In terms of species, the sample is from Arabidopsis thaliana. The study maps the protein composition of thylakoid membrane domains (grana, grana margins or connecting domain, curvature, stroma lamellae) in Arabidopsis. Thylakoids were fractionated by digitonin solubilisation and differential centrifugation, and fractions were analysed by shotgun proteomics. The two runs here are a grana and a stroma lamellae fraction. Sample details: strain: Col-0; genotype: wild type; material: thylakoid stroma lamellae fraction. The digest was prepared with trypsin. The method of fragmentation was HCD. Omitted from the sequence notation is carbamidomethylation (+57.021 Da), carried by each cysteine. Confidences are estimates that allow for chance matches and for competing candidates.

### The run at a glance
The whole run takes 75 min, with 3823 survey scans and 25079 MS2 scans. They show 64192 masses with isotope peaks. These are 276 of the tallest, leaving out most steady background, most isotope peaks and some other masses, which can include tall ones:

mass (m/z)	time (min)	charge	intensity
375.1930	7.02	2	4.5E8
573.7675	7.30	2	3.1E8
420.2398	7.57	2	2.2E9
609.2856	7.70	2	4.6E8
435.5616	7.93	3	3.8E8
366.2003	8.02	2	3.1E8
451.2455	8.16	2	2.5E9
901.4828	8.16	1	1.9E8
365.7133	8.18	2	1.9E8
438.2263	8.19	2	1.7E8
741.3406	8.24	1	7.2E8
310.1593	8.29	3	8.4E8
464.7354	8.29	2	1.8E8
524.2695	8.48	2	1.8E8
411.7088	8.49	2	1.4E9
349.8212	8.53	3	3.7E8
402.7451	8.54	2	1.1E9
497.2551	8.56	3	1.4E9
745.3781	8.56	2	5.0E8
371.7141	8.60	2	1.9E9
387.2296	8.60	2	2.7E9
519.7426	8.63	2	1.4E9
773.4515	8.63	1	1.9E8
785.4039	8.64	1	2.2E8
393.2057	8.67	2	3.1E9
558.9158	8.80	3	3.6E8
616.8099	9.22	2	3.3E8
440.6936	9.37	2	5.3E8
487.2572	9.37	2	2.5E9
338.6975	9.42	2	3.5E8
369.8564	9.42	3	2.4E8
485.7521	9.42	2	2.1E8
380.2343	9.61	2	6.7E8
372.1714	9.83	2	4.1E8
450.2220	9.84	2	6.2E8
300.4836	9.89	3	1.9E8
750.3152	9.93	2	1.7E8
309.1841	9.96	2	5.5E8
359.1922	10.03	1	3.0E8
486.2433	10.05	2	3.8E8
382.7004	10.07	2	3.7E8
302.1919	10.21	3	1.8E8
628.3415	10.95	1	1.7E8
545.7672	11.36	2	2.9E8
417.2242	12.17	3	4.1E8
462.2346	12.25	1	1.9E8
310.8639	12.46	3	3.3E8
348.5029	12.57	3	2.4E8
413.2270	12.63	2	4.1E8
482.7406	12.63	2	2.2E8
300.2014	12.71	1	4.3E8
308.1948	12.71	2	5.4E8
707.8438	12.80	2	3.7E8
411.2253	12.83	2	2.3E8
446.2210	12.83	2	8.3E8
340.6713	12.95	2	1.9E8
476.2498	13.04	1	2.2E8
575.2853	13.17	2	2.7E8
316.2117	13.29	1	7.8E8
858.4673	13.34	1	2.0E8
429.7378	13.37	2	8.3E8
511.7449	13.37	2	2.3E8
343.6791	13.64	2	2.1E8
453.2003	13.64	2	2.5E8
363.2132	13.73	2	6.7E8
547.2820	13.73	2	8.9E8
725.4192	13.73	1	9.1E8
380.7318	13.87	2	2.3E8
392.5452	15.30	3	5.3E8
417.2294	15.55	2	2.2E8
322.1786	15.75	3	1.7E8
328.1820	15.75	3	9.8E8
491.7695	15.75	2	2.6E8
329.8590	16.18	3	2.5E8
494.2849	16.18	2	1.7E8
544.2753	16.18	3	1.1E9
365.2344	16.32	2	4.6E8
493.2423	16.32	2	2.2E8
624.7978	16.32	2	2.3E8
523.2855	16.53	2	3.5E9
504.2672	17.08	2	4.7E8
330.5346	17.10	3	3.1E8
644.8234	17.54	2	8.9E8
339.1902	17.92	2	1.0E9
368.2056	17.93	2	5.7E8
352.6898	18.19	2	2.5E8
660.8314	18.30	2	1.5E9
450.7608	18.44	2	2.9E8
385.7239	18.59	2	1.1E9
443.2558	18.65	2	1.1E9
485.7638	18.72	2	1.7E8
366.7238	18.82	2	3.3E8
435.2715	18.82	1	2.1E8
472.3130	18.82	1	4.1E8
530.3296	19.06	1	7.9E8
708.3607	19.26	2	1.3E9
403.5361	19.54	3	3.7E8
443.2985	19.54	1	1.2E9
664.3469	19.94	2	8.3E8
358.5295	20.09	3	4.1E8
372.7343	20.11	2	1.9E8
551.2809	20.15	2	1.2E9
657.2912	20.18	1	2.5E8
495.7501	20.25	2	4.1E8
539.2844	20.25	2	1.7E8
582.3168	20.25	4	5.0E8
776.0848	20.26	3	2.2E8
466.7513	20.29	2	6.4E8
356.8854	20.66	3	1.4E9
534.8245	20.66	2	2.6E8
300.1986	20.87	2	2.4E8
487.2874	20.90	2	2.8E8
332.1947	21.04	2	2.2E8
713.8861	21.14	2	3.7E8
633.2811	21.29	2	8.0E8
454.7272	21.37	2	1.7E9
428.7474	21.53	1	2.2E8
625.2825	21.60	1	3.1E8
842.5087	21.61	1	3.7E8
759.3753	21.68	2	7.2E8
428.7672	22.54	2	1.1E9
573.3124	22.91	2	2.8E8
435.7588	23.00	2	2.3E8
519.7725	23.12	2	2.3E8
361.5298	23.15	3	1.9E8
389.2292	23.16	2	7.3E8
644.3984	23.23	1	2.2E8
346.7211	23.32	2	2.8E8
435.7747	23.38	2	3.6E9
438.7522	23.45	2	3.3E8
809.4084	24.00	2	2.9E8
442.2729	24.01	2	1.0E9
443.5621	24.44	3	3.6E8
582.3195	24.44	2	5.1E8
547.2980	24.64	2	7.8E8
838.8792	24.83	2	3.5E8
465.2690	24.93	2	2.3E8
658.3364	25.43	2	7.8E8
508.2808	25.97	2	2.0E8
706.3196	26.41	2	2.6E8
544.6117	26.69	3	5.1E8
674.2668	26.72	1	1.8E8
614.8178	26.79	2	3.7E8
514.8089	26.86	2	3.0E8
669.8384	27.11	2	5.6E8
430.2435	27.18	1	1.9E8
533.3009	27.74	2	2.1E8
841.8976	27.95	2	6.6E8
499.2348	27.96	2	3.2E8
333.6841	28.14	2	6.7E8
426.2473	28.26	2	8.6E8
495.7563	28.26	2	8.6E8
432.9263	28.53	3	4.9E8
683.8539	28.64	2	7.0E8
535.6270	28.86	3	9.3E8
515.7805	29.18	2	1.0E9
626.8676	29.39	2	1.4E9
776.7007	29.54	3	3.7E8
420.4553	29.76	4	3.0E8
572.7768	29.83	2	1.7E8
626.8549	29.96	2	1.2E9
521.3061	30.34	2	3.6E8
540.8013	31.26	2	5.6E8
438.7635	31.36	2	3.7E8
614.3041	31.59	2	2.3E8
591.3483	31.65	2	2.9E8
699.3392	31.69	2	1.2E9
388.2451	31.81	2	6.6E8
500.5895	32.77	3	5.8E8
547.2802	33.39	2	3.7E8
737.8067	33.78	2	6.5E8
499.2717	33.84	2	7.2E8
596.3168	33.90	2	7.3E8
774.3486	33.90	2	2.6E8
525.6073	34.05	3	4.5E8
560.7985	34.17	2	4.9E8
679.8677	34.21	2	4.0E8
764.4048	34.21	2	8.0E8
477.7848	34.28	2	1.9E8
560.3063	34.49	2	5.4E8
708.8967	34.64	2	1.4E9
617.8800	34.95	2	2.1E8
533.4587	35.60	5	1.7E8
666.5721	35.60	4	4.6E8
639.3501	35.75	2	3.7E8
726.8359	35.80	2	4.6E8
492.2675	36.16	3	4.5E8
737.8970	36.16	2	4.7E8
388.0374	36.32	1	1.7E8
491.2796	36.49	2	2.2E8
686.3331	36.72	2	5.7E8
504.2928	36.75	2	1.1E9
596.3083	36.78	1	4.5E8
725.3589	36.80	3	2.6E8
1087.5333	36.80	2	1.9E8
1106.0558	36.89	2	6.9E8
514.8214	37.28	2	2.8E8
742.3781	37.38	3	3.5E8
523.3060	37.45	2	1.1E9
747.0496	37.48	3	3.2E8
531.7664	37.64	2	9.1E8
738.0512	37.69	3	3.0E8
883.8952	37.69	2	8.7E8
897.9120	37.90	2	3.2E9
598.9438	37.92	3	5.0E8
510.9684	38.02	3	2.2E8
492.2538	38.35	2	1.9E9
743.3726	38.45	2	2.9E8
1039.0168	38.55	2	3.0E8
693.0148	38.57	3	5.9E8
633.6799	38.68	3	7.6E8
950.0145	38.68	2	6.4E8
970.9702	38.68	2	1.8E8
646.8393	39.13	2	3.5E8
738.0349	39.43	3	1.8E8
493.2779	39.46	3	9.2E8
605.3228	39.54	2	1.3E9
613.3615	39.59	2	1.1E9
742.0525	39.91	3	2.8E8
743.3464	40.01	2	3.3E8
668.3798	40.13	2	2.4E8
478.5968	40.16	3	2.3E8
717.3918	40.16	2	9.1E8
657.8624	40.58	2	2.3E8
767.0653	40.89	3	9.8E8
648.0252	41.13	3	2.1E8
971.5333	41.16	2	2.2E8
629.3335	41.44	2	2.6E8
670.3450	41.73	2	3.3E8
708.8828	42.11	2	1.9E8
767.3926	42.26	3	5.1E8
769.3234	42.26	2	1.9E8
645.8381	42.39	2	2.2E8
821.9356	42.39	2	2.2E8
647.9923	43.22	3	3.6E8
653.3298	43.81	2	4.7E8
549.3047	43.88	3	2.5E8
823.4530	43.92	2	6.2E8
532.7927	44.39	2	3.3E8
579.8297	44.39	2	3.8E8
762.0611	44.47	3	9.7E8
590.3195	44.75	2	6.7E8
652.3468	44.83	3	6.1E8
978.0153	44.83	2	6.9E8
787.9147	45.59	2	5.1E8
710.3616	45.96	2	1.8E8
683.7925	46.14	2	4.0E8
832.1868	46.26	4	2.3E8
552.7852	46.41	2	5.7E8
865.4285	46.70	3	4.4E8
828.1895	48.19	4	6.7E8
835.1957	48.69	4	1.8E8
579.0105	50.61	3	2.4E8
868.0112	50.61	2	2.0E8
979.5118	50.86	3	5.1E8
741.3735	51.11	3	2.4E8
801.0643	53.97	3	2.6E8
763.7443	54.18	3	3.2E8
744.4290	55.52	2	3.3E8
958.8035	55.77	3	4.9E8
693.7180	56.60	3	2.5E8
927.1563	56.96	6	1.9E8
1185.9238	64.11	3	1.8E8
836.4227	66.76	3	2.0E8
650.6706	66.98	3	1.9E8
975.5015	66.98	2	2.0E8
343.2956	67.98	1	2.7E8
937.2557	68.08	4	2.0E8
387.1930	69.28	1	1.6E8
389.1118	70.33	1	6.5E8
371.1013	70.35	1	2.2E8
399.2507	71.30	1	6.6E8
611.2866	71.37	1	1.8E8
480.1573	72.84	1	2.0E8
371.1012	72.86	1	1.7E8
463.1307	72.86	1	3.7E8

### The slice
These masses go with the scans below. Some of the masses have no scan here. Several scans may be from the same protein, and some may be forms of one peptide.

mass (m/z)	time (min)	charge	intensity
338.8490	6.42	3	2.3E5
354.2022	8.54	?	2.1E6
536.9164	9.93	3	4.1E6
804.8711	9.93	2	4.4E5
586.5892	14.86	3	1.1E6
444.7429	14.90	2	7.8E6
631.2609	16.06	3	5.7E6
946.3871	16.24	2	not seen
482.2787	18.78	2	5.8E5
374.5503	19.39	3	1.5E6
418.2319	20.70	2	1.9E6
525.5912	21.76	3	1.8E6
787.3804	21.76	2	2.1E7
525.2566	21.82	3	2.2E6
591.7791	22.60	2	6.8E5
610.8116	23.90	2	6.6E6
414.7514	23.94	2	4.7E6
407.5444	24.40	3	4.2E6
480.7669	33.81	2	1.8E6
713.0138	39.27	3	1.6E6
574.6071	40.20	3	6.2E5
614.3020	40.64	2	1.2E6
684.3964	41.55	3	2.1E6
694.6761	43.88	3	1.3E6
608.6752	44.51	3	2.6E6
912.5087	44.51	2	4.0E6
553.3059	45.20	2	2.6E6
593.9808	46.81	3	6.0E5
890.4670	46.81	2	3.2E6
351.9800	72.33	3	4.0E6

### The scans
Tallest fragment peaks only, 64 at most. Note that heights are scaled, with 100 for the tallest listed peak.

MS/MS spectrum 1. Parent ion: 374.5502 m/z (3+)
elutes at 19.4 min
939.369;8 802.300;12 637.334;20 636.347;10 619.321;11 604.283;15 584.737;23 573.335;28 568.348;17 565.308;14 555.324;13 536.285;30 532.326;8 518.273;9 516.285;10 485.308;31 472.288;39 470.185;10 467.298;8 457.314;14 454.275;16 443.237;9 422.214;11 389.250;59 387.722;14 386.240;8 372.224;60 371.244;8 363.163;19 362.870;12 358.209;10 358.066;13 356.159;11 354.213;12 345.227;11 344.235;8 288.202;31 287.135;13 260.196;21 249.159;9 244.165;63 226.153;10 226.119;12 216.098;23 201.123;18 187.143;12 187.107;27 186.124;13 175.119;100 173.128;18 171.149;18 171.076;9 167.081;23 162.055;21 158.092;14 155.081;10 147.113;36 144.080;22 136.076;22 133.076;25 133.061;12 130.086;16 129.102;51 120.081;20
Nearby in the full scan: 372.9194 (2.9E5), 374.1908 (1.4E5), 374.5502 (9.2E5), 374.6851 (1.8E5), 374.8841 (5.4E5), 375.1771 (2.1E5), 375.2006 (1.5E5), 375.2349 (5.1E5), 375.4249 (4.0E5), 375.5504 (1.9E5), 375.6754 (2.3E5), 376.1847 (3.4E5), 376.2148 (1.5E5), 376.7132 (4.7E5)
Interpreted peaks: y1 = 175.119; b4 = 372.224; y3 = 389.250; y4-CH4SO = 472.288; y2 = 288.202; b5 = 485.308; y4 = 536.285; y5-CH4SO = 573.335; y5 = 637.334; b6-H2O = 568.348; y1-NH3 = 158.092; a5 = 457.314; b2 = 186.124; b4-H2O = 354.213; y5-H2O = 619.321; y4-H2O = 518.273; b5-H2O = 467.298; y3-H2O = 371.244
ID: KGSVLTM[Oxidation]TLR (99%)
Source protein: Serine protease SPPA, chloroplastic (SPPA, Q9C9C0)

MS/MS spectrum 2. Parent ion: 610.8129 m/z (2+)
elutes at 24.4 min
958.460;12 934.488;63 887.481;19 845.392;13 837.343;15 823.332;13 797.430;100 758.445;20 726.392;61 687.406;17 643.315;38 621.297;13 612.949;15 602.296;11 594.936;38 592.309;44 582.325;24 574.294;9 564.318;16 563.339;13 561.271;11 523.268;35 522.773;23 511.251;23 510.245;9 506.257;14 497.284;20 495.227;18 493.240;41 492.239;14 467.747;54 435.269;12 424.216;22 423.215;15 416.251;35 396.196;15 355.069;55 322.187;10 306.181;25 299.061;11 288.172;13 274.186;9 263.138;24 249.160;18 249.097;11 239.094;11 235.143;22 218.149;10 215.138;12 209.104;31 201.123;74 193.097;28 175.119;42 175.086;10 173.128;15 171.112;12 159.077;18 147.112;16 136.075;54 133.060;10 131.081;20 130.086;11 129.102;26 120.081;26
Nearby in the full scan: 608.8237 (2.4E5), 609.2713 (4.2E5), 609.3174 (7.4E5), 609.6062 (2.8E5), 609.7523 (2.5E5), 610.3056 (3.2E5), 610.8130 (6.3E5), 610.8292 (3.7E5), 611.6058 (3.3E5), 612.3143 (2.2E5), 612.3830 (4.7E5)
Interpreted peaks: y6 = 797.430; y7 = 934.488; y5 = 726.392; imm. Y = 136.075; y7(2+) = 467.747; y1 = 175.119; y8-NH3(2+) = 523.268; imm. F = 120.081; a2 = 131.081; b5 = 495.227; b2 = 159.077; y3 = 435.269; parent-NH3(2+) = 602.296; y2 = 322.187
ID: SAQHAYQLFR (99%)
Source protein: Serine protease SPPA, chloroplastic (SPPA, Q9C9C0)

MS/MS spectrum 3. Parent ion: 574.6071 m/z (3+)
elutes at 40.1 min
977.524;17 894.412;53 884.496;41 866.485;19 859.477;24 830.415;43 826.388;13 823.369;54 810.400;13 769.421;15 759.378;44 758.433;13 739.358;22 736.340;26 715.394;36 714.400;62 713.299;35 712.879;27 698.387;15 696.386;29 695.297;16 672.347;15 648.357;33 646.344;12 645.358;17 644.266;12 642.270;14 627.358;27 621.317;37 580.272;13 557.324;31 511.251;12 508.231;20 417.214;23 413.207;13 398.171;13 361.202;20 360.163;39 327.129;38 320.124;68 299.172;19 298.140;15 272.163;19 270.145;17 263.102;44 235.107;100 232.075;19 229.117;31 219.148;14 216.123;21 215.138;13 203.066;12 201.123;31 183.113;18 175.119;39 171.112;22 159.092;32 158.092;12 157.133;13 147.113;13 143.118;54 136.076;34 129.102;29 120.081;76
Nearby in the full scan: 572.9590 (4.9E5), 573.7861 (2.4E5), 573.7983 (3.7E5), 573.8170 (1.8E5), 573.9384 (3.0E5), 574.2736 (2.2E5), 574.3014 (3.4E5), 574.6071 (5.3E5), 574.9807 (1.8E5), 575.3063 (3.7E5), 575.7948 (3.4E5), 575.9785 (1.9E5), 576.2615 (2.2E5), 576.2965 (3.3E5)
Interpreted peaks: y6 = 823.369; y7 = 894.412; y6-CH4SO = 759.378; y7-CH4SO = 830.415; y1 = 175.119; y5-NH3(2+) = 360.163; internal PGGD = 327.129; y4 = 621.317; b8 = 713.299; imm. W = 159.092; b2 = 229.117; a2 = 201.123; y5 = 736.340; y3 = 508.231; y2 = 361.202; b8-H2O = 695.297; b3-H2O = 298.140; y5-CH4SO = 672.347; b7 = 642.270; b9 = 826.388; b4 = 413.207; internal PGGDAL = 511.251; y1-NH3 = 158.092
ID: IDSPGGDALASDLM[Oxidation]WR at M+2 (65%); or IDSPGGDALASDLMW[Oxidation]R at M+2 (35%)
Localization is not certain.
Source protein: Serine protease SPPA, chloroplastic (SPPA, Q9C9C0)

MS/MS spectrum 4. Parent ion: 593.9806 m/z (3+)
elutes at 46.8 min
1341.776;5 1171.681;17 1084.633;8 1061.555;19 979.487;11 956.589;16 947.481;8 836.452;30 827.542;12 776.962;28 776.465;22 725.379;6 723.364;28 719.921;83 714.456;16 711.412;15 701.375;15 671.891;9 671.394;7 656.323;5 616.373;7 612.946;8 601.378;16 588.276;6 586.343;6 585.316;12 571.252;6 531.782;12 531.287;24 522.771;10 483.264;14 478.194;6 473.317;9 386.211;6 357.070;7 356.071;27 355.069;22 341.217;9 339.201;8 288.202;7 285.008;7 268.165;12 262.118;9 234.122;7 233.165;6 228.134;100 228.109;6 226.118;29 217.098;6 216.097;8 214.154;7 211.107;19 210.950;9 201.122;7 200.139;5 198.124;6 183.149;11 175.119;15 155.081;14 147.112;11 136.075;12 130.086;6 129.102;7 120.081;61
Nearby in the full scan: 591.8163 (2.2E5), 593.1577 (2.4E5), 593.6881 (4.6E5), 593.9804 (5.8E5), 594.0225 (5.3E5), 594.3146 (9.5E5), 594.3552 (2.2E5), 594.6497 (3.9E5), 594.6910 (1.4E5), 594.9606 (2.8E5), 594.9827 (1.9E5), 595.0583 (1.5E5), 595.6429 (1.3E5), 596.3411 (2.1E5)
Interpreted peaks: imm. F = 120.081; y7 = 836.452; y6 = 723.364; y9(2+) = 531.287; y9 = 1061.555; y1 = 147.112; y9-NH3(2+) = 522.771; b2 = 262.118; y8-NH3 = 947.481; internal LPQ = 339.201; y1-H2O = 129.102; a2 = 234.122; y1-NH3 = 130.086; b6-H2O = 588.276; internal SENF = 478.194
ID: FNSGLSLPQLSENFVK (90%)
Source protein: Serine protease SPPA, chloroplastic (SPPA, Q9C9C0)

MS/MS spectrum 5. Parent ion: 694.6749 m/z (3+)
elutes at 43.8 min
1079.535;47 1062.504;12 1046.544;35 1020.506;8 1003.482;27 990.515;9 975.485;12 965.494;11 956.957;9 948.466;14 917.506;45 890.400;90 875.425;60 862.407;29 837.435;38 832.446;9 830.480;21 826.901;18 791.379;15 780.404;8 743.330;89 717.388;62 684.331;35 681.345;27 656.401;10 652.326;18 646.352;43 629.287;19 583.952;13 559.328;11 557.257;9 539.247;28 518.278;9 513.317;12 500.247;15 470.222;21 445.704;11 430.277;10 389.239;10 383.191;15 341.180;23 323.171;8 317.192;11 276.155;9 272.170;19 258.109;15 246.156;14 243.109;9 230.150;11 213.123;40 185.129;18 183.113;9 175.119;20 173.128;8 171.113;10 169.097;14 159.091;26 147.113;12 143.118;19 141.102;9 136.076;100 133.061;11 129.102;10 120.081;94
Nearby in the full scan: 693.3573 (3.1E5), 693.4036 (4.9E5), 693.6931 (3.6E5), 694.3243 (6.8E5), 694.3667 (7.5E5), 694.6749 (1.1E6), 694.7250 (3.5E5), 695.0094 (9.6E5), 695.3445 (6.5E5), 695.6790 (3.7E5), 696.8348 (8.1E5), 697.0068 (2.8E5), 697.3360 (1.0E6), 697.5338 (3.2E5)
Interpreted peaks: imm. Y = 136.076; imm. F = 120.081; b7 = 890.400; b6 = 743.330; y9 = 1079.535; y7 = 837.435; a7 = 862.407; b8 = 1003.482; y5 = 681.345; y5(2+) = 341.180; b5 = 629.287; b4 = 500.247; y8-NH3 = 948.466; y9-NH3 = 1062.504; y1 = 147.113; a8 = 975.485; y8 = 965.494; b7(2+) = 445.704; y1-H2O = 129.102; y3 = 389.239; internal NQ = 243.109; y4 = 518.278; y2 = 276.155
ID: REDVENFINQGVYEIEK (99%)
Source protein: Serine protease SPPA, chloroplastic (SPPA, Q9C9C0)

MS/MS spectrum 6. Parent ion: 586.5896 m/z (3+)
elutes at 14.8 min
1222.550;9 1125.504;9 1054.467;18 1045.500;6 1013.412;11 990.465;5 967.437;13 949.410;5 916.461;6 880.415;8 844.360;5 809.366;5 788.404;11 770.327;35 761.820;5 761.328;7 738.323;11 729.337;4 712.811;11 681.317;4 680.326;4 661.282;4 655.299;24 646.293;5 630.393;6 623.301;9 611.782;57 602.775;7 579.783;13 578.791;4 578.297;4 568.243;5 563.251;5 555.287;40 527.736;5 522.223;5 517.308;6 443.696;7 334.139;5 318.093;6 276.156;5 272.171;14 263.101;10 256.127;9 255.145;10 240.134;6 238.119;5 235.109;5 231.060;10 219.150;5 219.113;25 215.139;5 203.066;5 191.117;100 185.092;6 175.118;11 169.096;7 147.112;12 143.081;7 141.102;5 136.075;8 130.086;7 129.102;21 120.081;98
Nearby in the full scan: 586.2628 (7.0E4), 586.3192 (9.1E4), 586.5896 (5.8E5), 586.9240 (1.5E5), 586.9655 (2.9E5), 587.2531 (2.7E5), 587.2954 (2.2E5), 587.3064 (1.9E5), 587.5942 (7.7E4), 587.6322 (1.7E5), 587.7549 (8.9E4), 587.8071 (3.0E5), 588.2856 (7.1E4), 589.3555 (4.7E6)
Interpreted peaks: a2 = 191.117; imm. F = 120.081; y11(2+) = 611.782; y14(2+) = 770.327; b2 = 219.113; y12(2+) = 655.299; y1-H2O = 129.102; y9 = 1054.467; y8 = 967.437; y11-CH4SO(2+) = 579.783; y1 = 147.112; y13(2+) = 712.811; y14-CH4SO(2+) = 738.323; internal DD = 231.060; internal FD = 263.101; y11 = 1222.550; y12-CH4SO(2+) = 623.301; y10 = 1125.504; internal SPA = 256.127; y7 = 880.415; y1-NH3 = 130.086; y14-H2O(2+) = 761.328; internal PA = 169.096; y11-H2O(2+) = 602.775; internal SP = 185.092; internal DDS = 318.093; y14-NH3(2+) = 761.820; y9-CH4SO = 990.465; internal SPA-H2O = 238.119; y6 = 809.366; b3 = 334.139; internal FD-CO = 235.109; y12-H2O(2+) = 646.293; y9(2+) = 527.736; internal PA-CO = 141.102; y2 = 276.156; internal DS = 203.066; y10(2+) = 563.251; y5 = 680.326
ID: AFDDSPASSAEM[Oxidation]EKEK (99%)
Source protein: Serine protease SPPA, chloroplastic (SPPA, Q9C9C0)

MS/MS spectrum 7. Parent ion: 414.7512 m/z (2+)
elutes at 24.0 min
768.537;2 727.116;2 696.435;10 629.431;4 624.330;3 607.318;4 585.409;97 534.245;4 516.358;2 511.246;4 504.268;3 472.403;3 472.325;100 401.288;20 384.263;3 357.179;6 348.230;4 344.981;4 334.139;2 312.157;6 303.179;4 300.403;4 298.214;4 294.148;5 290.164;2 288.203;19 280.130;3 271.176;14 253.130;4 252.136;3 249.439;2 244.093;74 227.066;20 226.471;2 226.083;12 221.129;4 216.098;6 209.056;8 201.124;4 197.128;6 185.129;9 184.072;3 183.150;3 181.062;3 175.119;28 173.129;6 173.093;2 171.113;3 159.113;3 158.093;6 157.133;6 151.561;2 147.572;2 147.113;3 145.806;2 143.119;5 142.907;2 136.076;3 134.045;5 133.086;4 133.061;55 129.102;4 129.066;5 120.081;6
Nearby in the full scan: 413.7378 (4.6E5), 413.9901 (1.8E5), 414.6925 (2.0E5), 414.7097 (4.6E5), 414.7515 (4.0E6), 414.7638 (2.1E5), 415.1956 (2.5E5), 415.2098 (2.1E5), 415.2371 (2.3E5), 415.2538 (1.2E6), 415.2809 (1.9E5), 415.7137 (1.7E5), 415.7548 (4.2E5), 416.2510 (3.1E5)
Interpreted peaks: y4 = 472.325; y5 = 585.409; b2 = 244.093; y1 = 175.119; b2-NH3 = 227.066; y3 = 401.288; y2 = 288.203; y2-NH3 = 271.176; b2-H2O = 226.083; y6-NH3 = 696.435; internal IA = 185.129; internal IA-CO = 157.133; b3 = 357.179; a2 = 216.098; y1-NH3 = 158.093; internal IAI = 298.214; y3-NH3 = 384.263
ID: DQIAIIR (85%)
Source protein: Serine protease SPPA, chloroplastic (SPPA, Q9C9C0)

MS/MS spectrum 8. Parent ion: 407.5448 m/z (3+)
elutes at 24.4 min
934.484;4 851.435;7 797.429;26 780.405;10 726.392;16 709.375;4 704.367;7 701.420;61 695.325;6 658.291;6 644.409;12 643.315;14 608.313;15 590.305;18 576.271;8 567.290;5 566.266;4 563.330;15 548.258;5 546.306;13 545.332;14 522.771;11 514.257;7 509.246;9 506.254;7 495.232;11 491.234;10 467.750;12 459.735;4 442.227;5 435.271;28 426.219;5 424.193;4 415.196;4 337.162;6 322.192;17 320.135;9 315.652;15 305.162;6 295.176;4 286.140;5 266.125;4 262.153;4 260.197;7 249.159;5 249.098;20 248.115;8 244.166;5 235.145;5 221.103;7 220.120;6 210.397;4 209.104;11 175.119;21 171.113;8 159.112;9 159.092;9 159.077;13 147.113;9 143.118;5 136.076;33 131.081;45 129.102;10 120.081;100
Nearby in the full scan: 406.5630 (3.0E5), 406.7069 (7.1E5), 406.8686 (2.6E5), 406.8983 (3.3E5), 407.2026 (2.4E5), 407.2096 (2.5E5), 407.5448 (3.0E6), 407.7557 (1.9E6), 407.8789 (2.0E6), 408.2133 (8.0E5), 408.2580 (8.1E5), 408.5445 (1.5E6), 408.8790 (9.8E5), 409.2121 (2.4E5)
The same neutral mass as scan 2, at another charge and at about the same time. Recurring here: that scan's b5, y1, y2, y3, y5, y6, y7 and y7(2+).
Interpreted peaks: imm. F = 120.081; a2 = 131.081; imm. Y = 136.076; y3 = 435.271; y6 = 797.429; y1 = 175.119; y2 = 322.192; y5 = 726.392; y4 = 563.330; y4-NH3 = 546.306; b2 = 159.077; y7(2+) = 467.750; b5 = 495.232; internal HA = 209.104; y6-NH3 = 780.405; b5(2+) = 248.115; internal AQH = 337.162; b6 = 658.291; y2-NH3 = 305.162; y9(2+) = 567.290; internal QH = 266.125; y5-NH3 = 709.375; b4 = 424.193; y7 = 934.484
ID: SAQHAYQLFR (99%)
Source protein: Serine protease SPPA, chloroplastic (SPPA, Q9C9C0)

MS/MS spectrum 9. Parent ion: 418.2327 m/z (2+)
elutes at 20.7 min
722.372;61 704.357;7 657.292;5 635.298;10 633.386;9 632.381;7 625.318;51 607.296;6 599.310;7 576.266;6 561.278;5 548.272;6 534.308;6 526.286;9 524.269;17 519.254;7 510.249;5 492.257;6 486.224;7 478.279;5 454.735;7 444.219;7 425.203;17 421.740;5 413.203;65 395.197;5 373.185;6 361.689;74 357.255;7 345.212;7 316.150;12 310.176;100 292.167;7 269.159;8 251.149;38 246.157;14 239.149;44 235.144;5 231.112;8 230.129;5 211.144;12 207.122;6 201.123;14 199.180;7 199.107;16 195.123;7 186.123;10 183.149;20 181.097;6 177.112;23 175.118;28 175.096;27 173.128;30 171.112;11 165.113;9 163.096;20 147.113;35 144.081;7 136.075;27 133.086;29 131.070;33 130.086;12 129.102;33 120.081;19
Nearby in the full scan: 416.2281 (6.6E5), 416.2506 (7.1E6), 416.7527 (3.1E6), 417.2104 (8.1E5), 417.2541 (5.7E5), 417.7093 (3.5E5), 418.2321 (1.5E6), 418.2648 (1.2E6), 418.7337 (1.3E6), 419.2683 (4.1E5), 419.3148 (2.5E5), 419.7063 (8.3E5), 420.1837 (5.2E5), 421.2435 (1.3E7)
Interpreted peaks: y2 = 310.176; y6(2+) = 361.689; internal PTVD = 413.203; y6 = 722.372; y5 = 625.318; y1 = 147.113; y1-H2O = 129.102; imm. Y = 136.075; a2 = 183.149; y3 = 425.203; y4 = 524.269; y1-NH3 = 130.086; b2 = 211.144; internal TVD = 316.150; b5 = 526.286; y2-H2O = 292.167; y6-H2O = 704.357; internal PTVDY = 576.266
ID: LPTVDYK (99%)
Source protein: Serine protease SPPA, chloroplastic (SPPA, Q9C9C0)

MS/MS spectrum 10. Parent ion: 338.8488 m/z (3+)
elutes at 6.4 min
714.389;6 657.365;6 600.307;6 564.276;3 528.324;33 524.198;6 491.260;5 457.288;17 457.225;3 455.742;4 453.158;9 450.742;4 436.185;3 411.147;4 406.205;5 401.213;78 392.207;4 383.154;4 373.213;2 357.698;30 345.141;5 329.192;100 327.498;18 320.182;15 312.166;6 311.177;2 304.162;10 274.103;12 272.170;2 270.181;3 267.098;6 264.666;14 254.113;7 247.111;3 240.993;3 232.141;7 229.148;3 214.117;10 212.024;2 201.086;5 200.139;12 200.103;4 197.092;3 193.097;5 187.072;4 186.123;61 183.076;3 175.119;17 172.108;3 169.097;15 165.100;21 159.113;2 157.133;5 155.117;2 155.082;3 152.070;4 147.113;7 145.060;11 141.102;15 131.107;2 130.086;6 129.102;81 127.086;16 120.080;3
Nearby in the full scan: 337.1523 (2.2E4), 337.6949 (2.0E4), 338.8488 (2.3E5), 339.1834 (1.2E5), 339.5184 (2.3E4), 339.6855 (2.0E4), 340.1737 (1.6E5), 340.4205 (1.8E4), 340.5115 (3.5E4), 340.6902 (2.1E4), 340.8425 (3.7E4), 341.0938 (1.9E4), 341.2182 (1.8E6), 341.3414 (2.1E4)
Interpreted peaks: y3 = 329.192; y8(2+) = 401.213; a2 = 186.123; y5 = 528.324; y7(2+) = 357.698; y3(2+) = 165.100; y4 = 457.288; y1 = 175.119; internal PG-CO = 127.086; y6-H2O(2+) = 320.182; y5(2+) = 264.666; internal SGE = 274.103; internal AK = 200.139; internal SG = 145.060; b2 = 214.117; y2 = 232.141; y7 = 714.389; y3-NH3 = 312.166; y6 = 657.365; internal SGEA = 345.141; internal EA = 201.086; internal GE = 187.072; b8(2+) = 392.207; internal EA-H2O = 183.076; y4(2+) = 229.148; b2-NH3 = 197.092; internal PG = 155.082
ID: NVSGEAKPGR (99%)
Source protein: ABC transporter G family member 7 (ABCG7, Q9ZU35)

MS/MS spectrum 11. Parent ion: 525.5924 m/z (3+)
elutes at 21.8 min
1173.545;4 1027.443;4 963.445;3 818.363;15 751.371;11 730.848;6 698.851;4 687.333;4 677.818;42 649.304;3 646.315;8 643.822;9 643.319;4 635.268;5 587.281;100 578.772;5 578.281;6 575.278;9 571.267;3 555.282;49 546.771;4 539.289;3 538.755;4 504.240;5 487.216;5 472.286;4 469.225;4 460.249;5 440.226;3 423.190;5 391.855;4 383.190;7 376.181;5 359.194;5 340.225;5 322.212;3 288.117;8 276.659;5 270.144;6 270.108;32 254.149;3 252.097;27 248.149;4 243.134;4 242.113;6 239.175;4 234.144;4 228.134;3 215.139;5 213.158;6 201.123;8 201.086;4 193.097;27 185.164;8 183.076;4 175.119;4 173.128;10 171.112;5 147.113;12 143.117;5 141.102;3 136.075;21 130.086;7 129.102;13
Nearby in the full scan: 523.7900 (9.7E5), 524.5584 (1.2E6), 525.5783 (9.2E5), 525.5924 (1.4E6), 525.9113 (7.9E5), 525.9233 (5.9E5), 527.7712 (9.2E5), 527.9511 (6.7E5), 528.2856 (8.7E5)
Interpreted peaks: y8 = 818.363; y1-H2O = 129.102; y1 = 147.113; y5 = 575.278; y6 = 646.315; a2 = 185.164; y1-NH3 = 130.086; y14(2+) = 730.848; b2 = 213.158; y3 = 376.181; y4-NH3 = 487.216; y4 = 504.240; b6 = 643.319
ID: IVVNCGIGDAAQNDK at M+1 (90%)
Source protein: Large ribosomal subunit protein uL5c (RPL5, O04603)

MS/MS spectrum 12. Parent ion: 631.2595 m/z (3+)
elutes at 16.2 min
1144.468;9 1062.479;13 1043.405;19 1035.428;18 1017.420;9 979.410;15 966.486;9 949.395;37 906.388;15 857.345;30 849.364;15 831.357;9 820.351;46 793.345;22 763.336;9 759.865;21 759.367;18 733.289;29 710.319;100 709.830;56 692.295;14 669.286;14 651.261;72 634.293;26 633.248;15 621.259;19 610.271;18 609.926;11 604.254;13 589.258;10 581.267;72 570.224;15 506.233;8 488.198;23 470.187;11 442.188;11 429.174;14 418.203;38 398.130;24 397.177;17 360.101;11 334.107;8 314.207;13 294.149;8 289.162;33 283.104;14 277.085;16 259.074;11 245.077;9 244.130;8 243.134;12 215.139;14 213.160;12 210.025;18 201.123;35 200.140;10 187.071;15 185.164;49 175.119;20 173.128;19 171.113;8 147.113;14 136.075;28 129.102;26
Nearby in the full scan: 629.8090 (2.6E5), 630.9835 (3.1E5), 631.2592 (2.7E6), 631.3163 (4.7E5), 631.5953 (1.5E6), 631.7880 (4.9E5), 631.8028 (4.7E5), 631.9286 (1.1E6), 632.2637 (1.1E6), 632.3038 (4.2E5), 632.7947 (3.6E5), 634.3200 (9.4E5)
Interpreted peaks: y5 = 710.319; b5 = 651.261; y4 = 581.267; y3 = 418.203; y2 = 289.162; y6 = 857.345; imm. Y = 136.075; b4 = 488.198; y6-CH4SO = 793.345; y1 = 175.119; y10(2+) = 621.259; y8 = 1043.405; b9 = 1035.428; y6-CH4SO(2+) = 397.177; internal EM[Oxidation] = 277.085; internal GE = 187.071; y8-CH4SO = 979.410; b7 = 849.364; b5-H2O = 633.248; b8 = 906.388; y6(2+) = 429.174; y5-H2O = 692.295; internal DED = 360.101; internal EM[Oxidation]-H2O = 259.074; b4-H2O = 470.187; parent-CH4SO(3+) = 609.926; y10-CH4SO(2+) = 589.258; y9 = 1144.468; internal DE = 245.077; b7-H2O = 831.357; b9-H2O = 1017.420; internal GEM[Oxidation] = 334.107; b2 = 244.130
ID: KDEDYPTGEM[Oxidation]EYENR (99%)
Source protein: Serine protease SPPA, chloroplastic (SPPA, Q9C9C0)

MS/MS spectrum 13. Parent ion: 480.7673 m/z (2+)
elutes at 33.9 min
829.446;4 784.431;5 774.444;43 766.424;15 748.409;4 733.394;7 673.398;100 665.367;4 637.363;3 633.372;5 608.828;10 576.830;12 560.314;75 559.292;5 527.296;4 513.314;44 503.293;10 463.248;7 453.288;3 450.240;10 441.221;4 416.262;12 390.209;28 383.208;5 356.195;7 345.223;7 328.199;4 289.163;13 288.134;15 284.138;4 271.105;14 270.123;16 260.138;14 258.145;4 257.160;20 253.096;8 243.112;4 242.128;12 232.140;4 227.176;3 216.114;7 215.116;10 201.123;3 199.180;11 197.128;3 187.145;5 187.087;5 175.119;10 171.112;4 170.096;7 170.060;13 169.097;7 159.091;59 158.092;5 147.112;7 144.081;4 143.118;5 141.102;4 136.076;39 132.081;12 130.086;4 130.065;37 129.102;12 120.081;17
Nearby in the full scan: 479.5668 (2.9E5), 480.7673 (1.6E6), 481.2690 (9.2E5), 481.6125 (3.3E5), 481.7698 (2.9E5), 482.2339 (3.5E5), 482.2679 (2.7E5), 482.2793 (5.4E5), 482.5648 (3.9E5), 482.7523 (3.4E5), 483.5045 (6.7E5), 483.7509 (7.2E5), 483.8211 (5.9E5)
Interpreted peaks: y7 = 673.398; y6 = 560.314; imm. W = 159.091; y8 = 774.444; y4 = 390.209; b2-H2O = 270.123; b2 = 288.134; a2 = 260.138; y3 = 289.163; y5 = 503.293; y1 = 175.119; y2-NH3 = 215.116; y1-NH3 = 158.092; internal LG-CO = 143.118; b3-H2O = 383.208; y7-H2O(2+) = 328.199; y2 = 232.140; internal LG = 171.112
ID: WTLGLTGGR (99%)
Source protein: Serine protease SPPA, chloroplastic (SPPA, Q9C9C0)

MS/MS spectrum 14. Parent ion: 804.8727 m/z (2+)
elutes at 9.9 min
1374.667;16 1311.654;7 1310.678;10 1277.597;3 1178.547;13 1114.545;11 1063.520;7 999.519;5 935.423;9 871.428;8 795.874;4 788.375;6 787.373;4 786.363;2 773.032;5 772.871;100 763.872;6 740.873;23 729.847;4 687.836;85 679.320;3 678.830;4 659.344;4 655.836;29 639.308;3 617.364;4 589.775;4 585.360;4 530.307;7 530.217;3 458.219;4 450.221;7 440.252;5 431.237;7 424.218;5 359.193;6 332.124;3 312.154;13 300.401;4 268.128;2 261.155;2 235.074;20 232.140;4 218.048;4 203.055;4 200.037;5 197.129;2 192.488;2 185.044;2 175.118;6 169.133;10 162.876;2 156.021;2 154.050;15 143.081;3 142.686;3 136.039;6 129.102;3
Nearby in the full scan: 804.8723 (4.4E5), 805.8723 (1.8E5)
Interpreted peaks: parent-CH4SO(2+) = 772.871; y12(2+) = 687.836; y12-CH4SO(2+) = 655.836; b2 = 235.074; y12 = 1374.667; y10 = 1178.547; internal PVD = 312.154; y10-CH4SO = 1114.545; y8 = 935.423; y8-CH4SO = 871.428; y4 = 431.237; y9 = 1063.520; y5 = 530.307; y1 = 175.118; internal PVDK = 440.252; y9-CH4SO = 999.519; y10(2+) = 589.775; parent-H2O(2+) = 795.874; y2 = 232.140; y12-H2O(2+) = 678.830; y6 = 659.344; y11(2+) = 639.308; y12-NH3(2+) = 679.320; b3 = 332.124; y11 = 1277.597; b3-CH4SO = 268.128
ID: SM[Oxidation]PVDKM[Oxidation]EEVAQGR (99%)
Source protein: Serine protease SPPA, chloroplastic (SPPA, Q9C9C0)

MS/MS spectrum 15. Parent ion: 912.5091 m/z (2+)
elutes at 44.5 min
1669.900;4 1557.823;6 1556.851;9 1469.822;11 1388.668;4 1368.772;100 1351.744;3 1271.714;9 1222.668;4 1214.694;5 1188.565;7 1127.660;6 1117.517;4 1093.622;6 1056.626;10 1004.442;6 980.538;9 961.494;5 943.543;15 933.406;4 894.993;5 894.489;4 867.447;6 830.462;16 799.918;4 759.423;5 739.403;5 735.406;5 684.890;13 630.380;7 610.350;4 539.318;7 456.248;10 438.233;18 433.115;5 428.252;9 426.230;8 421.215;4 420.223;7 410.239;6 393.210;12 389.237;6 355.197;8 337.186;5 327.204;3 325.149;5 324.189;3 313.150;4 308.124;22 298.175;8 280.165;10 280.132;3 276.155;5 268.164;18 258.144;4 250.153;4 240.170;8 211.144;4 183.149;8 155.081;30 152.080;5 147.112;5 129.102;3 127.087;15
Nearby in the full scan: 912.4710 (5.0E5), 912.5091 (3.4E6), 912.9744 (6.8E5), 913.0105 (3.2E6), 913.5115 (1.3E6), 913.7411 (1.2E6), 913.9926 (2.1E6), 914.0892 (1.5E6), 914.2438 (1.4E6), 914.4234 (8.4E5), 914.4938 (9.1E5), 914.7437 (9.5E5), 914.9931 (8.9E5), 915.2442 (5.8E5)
Interpreted peaks: y13 = 1368.772; b2 = 155.081; b5-H2O = 438.233; b3 = 268.164; y7 = 830.462; y8 = 943.543; a2 = 127.087; y13(2+) = 684.890; y14 = 1469.822; internal PLS-H2O = 280.165; y9 = 1056.626; b5 = 456.248; a5 = 428.252; y12 = 1271.714; y15 = 1556.851; internal PLS = 298.175; internal PL-CO = 183.149; b4 = 355.197; internal PGSAI = 426.230; a3 = 240.170; internal PGSAII = 539.318; y5 = 630.380; y10 = 1127.660; y3 = 389.237; y2 = 276.155; y11 = 1214.694; y6 = 759.423; y14(2+) = 735.406; b4-H2O = 337.186; y1 = 147.112; y2-H2O = 258.144; internal PGSA = 313.150; b3-H2O = 250.153; internal PL = 211.144; y1-H2O = 129.102; a4 = 327.204; y13-NH3 = 1351.744
ID: GPLSTPGSAIIAEQLIEK (99%)
Source protein: Serine protease SPPA, chloroplastic (SPPA, Q9C9C0)

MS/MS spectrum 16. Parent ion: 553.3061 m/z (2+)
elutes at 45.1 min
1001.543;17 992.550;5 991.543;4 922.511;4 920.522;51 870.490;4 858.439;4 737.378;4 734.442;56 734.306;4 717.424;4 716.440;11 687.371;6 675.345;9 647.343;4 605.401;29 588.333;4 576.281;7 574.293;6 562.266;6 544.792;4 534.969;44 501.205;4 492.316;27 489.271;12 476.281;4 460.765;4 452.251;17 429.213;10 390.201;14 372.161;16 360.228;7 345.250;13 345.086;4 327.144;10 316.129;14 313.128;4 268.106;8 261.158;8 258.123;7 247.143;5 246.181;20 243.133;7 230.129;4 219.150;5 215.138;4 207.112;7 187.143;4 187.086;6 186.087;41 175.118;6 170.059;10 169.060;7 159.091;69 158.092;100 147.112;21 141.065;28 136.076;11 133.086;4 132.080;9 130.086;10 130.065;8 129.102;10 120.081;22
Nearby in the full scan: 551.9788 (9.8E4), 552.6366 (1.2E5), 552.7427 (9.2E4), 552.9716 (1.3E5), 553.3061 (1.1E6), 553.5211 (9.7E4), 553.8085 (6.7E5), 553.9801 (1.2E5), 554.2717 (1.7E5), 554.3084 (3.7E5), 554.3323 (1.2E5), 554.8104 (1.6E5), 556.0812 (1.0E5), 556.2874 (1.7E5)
Interpreted peaks: a2 = 158.092; imm. W = 159.091; y6 = 734.442; y7 = 920.522; b2 = 186.087; y5 = 605.401; y4 = 492.316; imm. F = 120.081; y1 = 147.112; y2 = 246.181; y7-NH3(2+) = 452.251; b3 = 372.161; internal EIF = 390.201; internal WE = 316.129; y3 = 345.250; internal EIFV = 489.271; internal WEI = 429.213; y1-NH3 = 130.086; y1-H2O = 129.102; internal IF = 261.158; internal AW = 258.123; internal IFV = 360.228; internal EI = 243.133; b2-NH3 = 169.060; internal WEIF = 576.281; internal FV = 247.143; internal FV-CO = 219.150; internal EI-CO = 215.138; b4 = 501.205; parent-NH3(2+) = 544.792; y7(2+) = 460.765; internal AW-CO = 230.129
ID: NAWEIFVVK (99%)
Source protein: Serine protease SPPA, chloroplastic (SPPA, Q9C9C0)

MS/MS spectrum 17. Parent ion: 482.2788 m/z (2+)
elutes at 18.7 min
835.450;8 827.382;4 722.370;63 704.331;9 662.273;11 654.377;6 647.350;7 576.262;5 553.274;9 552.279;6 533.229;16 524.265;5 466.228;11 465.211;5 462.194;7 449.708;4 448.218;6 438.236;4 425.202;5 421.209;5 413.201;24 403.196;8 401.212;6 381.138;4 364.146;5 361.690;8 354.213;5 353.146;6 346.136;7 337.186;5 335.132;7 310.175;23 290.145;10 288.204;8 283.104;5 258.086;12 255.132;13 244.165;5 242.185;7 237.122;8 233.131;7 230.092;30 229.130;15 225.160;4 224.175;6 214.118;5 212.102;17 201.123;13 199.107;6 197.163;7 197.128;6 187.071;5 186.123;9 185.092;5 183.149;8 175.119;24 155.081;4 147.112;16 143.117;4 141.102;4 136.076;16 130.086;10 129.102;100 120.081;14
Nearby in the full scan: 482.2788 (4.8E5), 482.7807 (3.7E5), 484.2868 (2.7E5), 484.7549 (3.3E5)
Compared with scan 9, the neutral mass is about 128.09 Da heavier. Recurring here: scan 9's y1, y2, y3, y4, y6 and y6(2+). Shifted by that mass: that scan's b5 to 654.377 (b6 here).
Interpreted peaks: y1-H2O = 129.102; y6 = 722.370; internal PTVD = 413.201; y2 = 310.175; y1 = 147.112; imm. Y = 136.076; y1-NH3 = 130.086; y6(2+) = 361.690; y7 = 835.450; b2 = 242.185; b6 = 654.377; b2-H2O = 224.175; internal PTVDY = 576.262; y3 = 425.202; y4 = 524.265; b2-NH3 = 225.160
ID: KLPTVDYK (99%)
Source protein: Serine protease SPPA, chloroplastic (SPPA, Q9C9C0)

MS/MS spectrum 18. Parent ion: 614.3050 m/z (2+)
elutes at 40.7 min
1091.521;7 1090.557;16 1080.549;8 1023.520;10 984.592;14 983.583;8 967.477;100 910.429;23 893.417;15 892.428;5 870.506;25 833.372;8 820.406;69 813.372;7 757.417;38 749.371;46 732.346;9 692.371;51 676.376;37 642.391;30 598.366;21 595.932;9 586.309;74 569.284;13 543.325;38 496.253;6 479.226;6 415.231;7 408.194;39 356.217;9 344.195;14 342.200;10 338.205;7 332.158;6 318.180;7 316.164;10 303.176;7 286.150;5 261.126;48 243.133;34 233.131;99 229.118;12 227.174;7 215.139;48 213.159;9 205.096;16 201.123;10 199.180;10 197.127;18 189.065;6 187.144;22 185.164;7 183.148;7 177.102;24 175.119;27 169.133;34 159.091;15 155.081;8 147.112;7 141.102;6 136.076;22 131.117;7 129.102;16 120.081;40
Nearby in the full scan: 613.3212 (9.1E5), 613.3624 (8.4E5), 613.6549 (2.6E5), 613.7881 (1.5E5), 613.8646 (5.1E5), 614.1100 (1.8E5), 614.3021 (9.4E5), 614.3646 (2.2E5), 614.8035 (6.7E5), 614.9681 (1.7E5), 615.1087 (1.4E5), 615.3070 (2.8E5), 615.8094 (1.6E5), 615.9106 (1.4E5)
Interpreted peaks: y7 = 967.477; a2 = 233.131; y4 = 586.309; y6 = 820.406; b2 = 261.126; y5 = 749.371; imm. F = 120.081; b3 = 408.194; y1 = 175.119; imm. Y = 136.076; b2-CH4SO = 197.127; imm. W = 159.091; b3-CH4SO = 344.195; y4-NH3 = 569.284; y5-NH3 = 732.346; y8 = 1080.549; y2 = 303.176; b4-CH4SO = 415.231; b4 = 479.226; internal AYP = 332.158; y2-NH3 = 286.150
ID: M[Oxidation]LFAYPWQR (99%)
Source protein: Serine protease SPPA, chloroplastic (SPPA, Q9C9C0)
Looks chimeric with: EIIIDVPLASR, 2+, precursor 613.36. Ions: b2 = 243.133; b3 = 356.217; y5 = 543.325; y6 = 642.391; y7 = 757.417; y8 = 870.506; y9 = 983.583

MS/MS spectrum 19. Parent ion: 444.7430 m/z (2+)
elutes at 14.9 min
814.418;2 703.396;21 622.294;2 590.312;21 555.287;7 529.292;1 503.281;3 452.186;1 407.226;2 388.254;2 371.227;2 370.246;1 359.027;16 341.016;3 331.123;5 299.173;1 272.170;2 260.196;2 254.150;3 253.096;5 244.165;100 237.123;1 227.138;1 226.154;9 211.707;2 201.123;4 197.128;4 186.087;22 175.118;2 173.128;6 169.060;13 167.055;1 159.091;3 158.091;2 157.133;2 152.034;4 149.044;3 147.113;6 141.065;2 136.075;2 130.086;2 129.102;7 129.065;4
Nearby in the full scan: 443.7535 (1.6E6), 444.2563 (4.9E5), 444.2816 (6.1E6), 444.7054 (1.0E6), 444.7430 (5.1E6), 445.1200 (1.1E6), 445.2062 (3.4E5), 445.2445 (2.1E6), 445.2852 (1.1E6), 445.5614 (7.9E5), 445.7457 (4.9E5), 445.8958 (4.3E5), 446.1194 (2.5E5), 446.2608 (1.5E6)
Interpreted peaks: b2 = 186.087; y5 = 590.312; y6 = 703.396; b2-NH3 = 169.060; y1-H2O = 129.102; y1 = 147.113; internal SDQ = 331.123; y4 = 503.281; y1-NH3 = 130.086; y2 = 260.196; y3 = 388.254; y7-H2O(2+) = 407.226; y3-NH3 = 371.227; a2 = 158.091; y3-H2O = 370.246; b3 = 299.173
ID: GQISDQLK (99%)
Source protein: Serine protease SPPA, chloroplastic (SPPA, Q9C9C0)

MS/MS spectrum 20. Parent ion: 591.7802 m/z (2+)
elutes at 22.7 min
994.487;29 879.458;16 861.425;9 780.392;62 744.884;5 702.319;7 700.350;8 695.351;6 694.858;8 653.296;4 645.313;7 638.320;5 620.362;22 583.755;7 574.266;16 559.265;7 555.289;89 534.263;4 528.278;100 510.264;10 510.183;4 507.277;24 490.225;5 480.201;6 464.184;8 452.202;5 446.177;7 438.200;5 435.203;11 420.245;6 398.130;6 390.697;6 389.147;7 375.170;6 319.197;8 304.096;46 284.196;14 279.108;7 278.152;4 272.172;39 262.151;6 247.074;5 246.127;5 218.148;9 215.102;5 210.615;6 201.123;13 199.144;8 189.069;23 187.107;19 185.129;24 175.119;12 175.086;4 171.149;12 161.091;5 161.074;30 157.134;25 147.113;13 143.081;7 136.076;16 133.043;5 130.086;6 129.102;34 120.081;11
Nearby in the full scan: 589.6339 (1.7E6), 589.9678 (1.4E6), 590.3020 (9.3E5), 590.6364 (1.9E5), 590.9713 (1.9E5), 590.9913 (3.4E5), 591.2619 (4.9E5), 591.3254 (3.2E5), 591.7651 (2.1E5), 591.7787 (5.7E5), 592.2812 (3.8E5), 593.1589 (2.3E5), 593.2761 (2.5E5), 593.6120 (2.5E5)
Interpreted peaks: y7 = 780.392; b3 = 304.096; y1-H2O = 129.102; a2 = 161.074; y9 = 994.487; y5 = 507.277; b2 = 189.069; y6 = 620.362; y8 = 879.458; y1 = 147.113; y2-NH3 = 201.123; y2 = 218.148; y3 = 319.197; y4 = 420.245; y1-NH3 = 130.086; y7(2+) = 390.697; imm. C(cam) = 133.043
ID: GMDVCISTTAK (99%)
Source protein: Large ribosomal subunit protein uL5c (RPL5, O04603)

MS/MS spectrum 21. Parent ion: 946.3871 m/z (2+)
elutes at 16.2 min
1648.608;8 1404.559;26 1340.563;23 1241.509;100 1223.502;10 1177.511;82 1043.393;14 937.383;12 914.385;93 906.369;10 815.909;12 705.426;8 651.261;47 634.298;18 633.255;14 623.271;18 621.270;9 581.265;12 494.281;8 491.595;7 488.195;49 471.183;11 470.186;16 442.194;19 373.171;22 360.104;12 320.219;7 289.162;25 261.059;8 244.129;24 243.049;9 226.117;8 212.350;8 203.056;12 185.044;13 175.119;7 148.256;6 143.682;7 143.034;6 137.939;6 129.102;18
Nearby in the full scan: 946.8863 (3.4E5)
Same neutral mass as scan 12, in a different charge state and at about the same time. Recurring here: scan 12's b4, b5, b8, y1, y2, y4, y8 and y10(2+).
Interpreted peaks: y10 = 1241.509; parent-CH4SO(2+) = 914.385; y10-CH4SO = 1177.511; b4 = 488.195; b5 = 651.261; y11 = 1404.559; y2 = 289.162; b2 = 244.129; b3 = 373.171; a5 = 623.271; b4-H2O = 470.186; y8 = 1043.393; b5-H2O = 633.255; y4 = 581.265; internal DED = 360.104; parent-H2O(2+) = 937.383; y10-H2O = 1223.502; b8 = 906.369; y10(2+) = 621.270; b2-H2O = 226.117; y1 = 175.119
ID: KDEDYPTGEM[Oxidation]EYENR (99%)
Source protein: Serine protease SPPA, chloroplastic (SPPA, Q9C9C0)

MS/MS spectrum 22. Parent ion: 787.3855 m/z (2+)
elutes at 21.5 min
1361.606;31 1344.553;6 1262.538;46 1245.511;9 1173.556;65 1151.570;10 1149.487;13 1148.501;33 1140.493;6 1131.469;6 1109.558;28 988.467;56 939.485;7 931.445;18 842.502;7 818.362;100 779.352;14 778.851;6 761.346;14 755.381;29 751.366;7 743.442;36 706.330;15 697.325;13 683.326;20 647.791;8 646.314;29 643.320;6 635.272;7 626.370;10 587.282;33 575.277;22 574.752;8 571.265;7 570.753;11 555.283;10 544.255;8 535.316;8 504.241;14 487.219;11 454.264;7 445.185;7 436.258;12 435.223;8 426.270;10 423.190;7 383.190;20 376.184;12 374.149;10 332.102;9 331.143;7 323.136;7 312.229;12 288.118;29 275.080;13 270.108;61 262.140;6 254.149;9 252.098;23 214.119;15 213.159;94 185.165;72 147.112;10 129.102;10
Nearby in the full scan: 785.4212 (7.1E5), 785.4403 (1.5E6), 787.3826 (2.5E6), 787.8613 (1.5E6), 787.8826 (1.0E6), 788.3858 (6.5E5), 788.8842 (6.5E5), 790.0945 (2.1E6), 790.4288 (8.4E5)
Interpreted peaks: y8 = 818.362; b2 = 213.159; a2 = 185.165; y10 = 988.467; y12 = 1262.538; y11 = 1148.501; y13 = 1361.606; y6 = 646.314; y5 = 575.277; y9 = 931.445; internal VN = 214.119; y4 = 504.241; y7 = 761.346; internal NC = 275.080; y3 = 376.184; b3 = 312.229; y4-NH3 = 487.219; y1 = 147.112; y1-H2O = 129.102; internal VNC = 374.149; b4 = 426.270; internal NCG = 332.102; y12-NH3 = 1245.511; y11(2+) = 574.752; internal NCGI = 445.185; internal CGI = 331.143; y2 = 262.140; y11-NH3 = 1131.469; b6 = 643.320
ID: IVVNCGIGDAAQNDK (99%)
Source protein: Large ribosomal subunit protein uL5c (RPL5, O04603)

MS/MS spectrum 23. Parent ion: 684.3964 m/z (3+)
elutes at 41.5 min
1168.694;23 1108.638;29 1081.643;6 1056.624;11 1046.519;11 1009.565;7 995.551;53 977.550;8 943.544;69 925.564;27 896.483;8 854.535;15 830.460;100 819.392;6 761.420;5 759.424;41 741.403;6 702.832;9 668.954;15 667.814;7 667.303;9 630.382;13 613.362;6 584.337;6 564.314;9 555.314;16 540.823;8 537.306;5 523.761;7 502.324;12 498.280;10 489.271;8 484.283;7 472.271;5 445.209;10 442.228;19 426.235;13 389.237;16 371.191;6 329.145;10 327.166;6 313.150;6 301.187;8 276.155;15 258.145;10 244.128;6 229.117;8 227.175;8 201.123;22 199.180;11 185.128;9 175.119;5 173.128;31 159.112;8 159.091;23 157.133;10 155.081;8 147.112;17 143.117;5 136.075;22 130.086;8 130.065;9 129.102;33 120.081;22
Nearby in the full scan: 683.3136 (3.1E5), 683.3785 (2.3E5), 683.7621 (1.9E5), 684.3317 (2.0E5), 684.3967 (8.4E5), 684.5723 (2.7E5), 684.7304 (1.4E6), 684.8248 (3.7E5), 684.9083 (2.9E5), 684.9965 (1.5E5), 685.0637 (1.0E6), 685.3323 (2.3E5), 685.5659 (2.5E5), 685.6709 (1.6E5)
Compared with scan 15, the neutral mass is about 227.16 Da heavier. Shared peaks include scan 15's y1, y2, y3, y5, y6, y7, y8 and y9.
Interpreted peaks: y7 = 830.460; y8 = 943.544; b11 = 995.551; y6 = 759.424; y1-H2O = 129.102; internal LS-CO = 173.128; b12 = 1108.638; internal LS = 201.123; internal IAEQ = 442.228; y1 = 147.112; y3 = 389.237; y2 = 276.155; y5 = 630.382; internal PGSAI = 426.235; y4 = 502.324; internal II-CO = 199.180; y9 = 1056.624; y2-H2O = 258.145; b11(2+) = 498.280; internal AEQ = 329.145; internal AI-CO = 157.133; internal AI = 185.128; b11-H2O(2+) = 489.271; y1-NH3 = 130.086; b11-H2O = 977.550; internal GP = 155.081; internal II = 227.175; internal PGSA = 313.150; y5-NH3 = 613.362; internal EQL = 371.191; y8(2+) = 472.271
ID: VKGPLSTPGSAIIAEQLIEK (90%)
Source protein: Serine protease SPPA, chloroplastic (SPPA, Q9C9C0)

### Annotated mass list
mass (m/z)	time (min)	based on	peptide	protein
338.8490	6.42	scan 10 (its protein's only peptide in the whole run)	NVSGEAKPGR	ABCG7 (rests on one peptide)
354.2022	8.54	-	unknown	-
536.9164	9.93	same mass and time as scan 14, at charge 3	SM[Oxidation]PVDKM[Oxidation]EEVAQGR	SPPA
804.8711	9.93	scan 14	SM[Oxidation]PVDKM[Oxidation]EEVAQGR	SPPA
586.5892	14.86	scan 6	AFDDSPASSAEM[Oxidation]EKEK	SPPA
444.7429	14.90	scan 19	GQISDQLK	SPPA
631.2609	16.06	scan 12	KDEDYPTGEM[Oxidation]EYENR	SPPA
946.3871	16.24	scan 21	KDEDYPTGEM[Oxidation]EYENR	SPPA
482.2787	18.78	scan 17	KLPTVDYK	SPPA
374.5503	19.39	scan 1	KGSVLTM[Oxidation]TLR	SPPA
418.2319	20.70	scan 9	LPTVDYK	SPPA
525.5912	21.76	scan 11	IVVNCGIGDAAQNDK at M+1	RPL5
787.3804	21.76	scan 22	IVVNCGIGDAAQNDK	RPL5
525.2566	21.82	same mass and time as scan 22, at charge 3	IVVNCGIGDAAQNDK	RPL5
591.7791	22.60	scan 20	GMDVCISTTAK	RPL5
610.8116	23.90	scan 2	SAQHAYQLFR	SPPA
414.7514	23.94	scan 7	DQIAIIR	SPPA
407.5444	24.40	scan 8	SAQHAYQLFR	SPPA
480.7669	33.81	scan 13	WTLGLTGGR	SPPA
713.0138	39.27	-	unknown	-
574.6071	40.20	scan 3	IDSPGGDALASDLM[Oxidation]WR at M+2 (site uncertain)	SPPA
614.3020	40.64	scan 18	M[Oxidation]LFAYPWQR	SPPA
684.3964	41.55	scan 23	VKGPLSTPGSAIIAEQLIEK	SPPA
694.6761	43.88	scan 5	REDVENFINQGVYEIEK	SPPA
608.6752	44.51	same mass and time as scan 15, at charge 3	GPLSTPGSAIIAEQLIEK	SPPA
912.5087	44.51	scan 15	GPLSTPGSAIIAEQLIEK	SPPA
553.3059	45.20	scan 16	NAWEIFVVK	SPPA
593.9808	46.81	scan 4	FNSGLSLPQLSENFVK	SPPA
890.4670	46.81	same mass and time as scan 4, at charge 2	FNSGLSLPQLSENFVK	SPPA
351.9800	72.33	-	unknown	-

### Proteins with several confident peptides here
- Scans 1, 2, 3, 4, 5, 6, 7, 8, 9, 12, 13, 14, 15, 16, 17, 18, 19, 21 and 23: 17 peptides of Serine protease SPPA, chloroplastic (SPPA, Q9C9C0). These scans cover residues 60-75, 87-110, 113-121, 124-141, 144-159, 303-319, 350-357, 365-380, 388-407, 424-439, 533-542 and 550-563 of its 677 residues.
- Scans 11, 20 and 22: 2 peptides of Large ribosomal subunit protein uL5c (RPL5, O04603). These scans cover residues 89-103 and 206-216 of its 262 residues.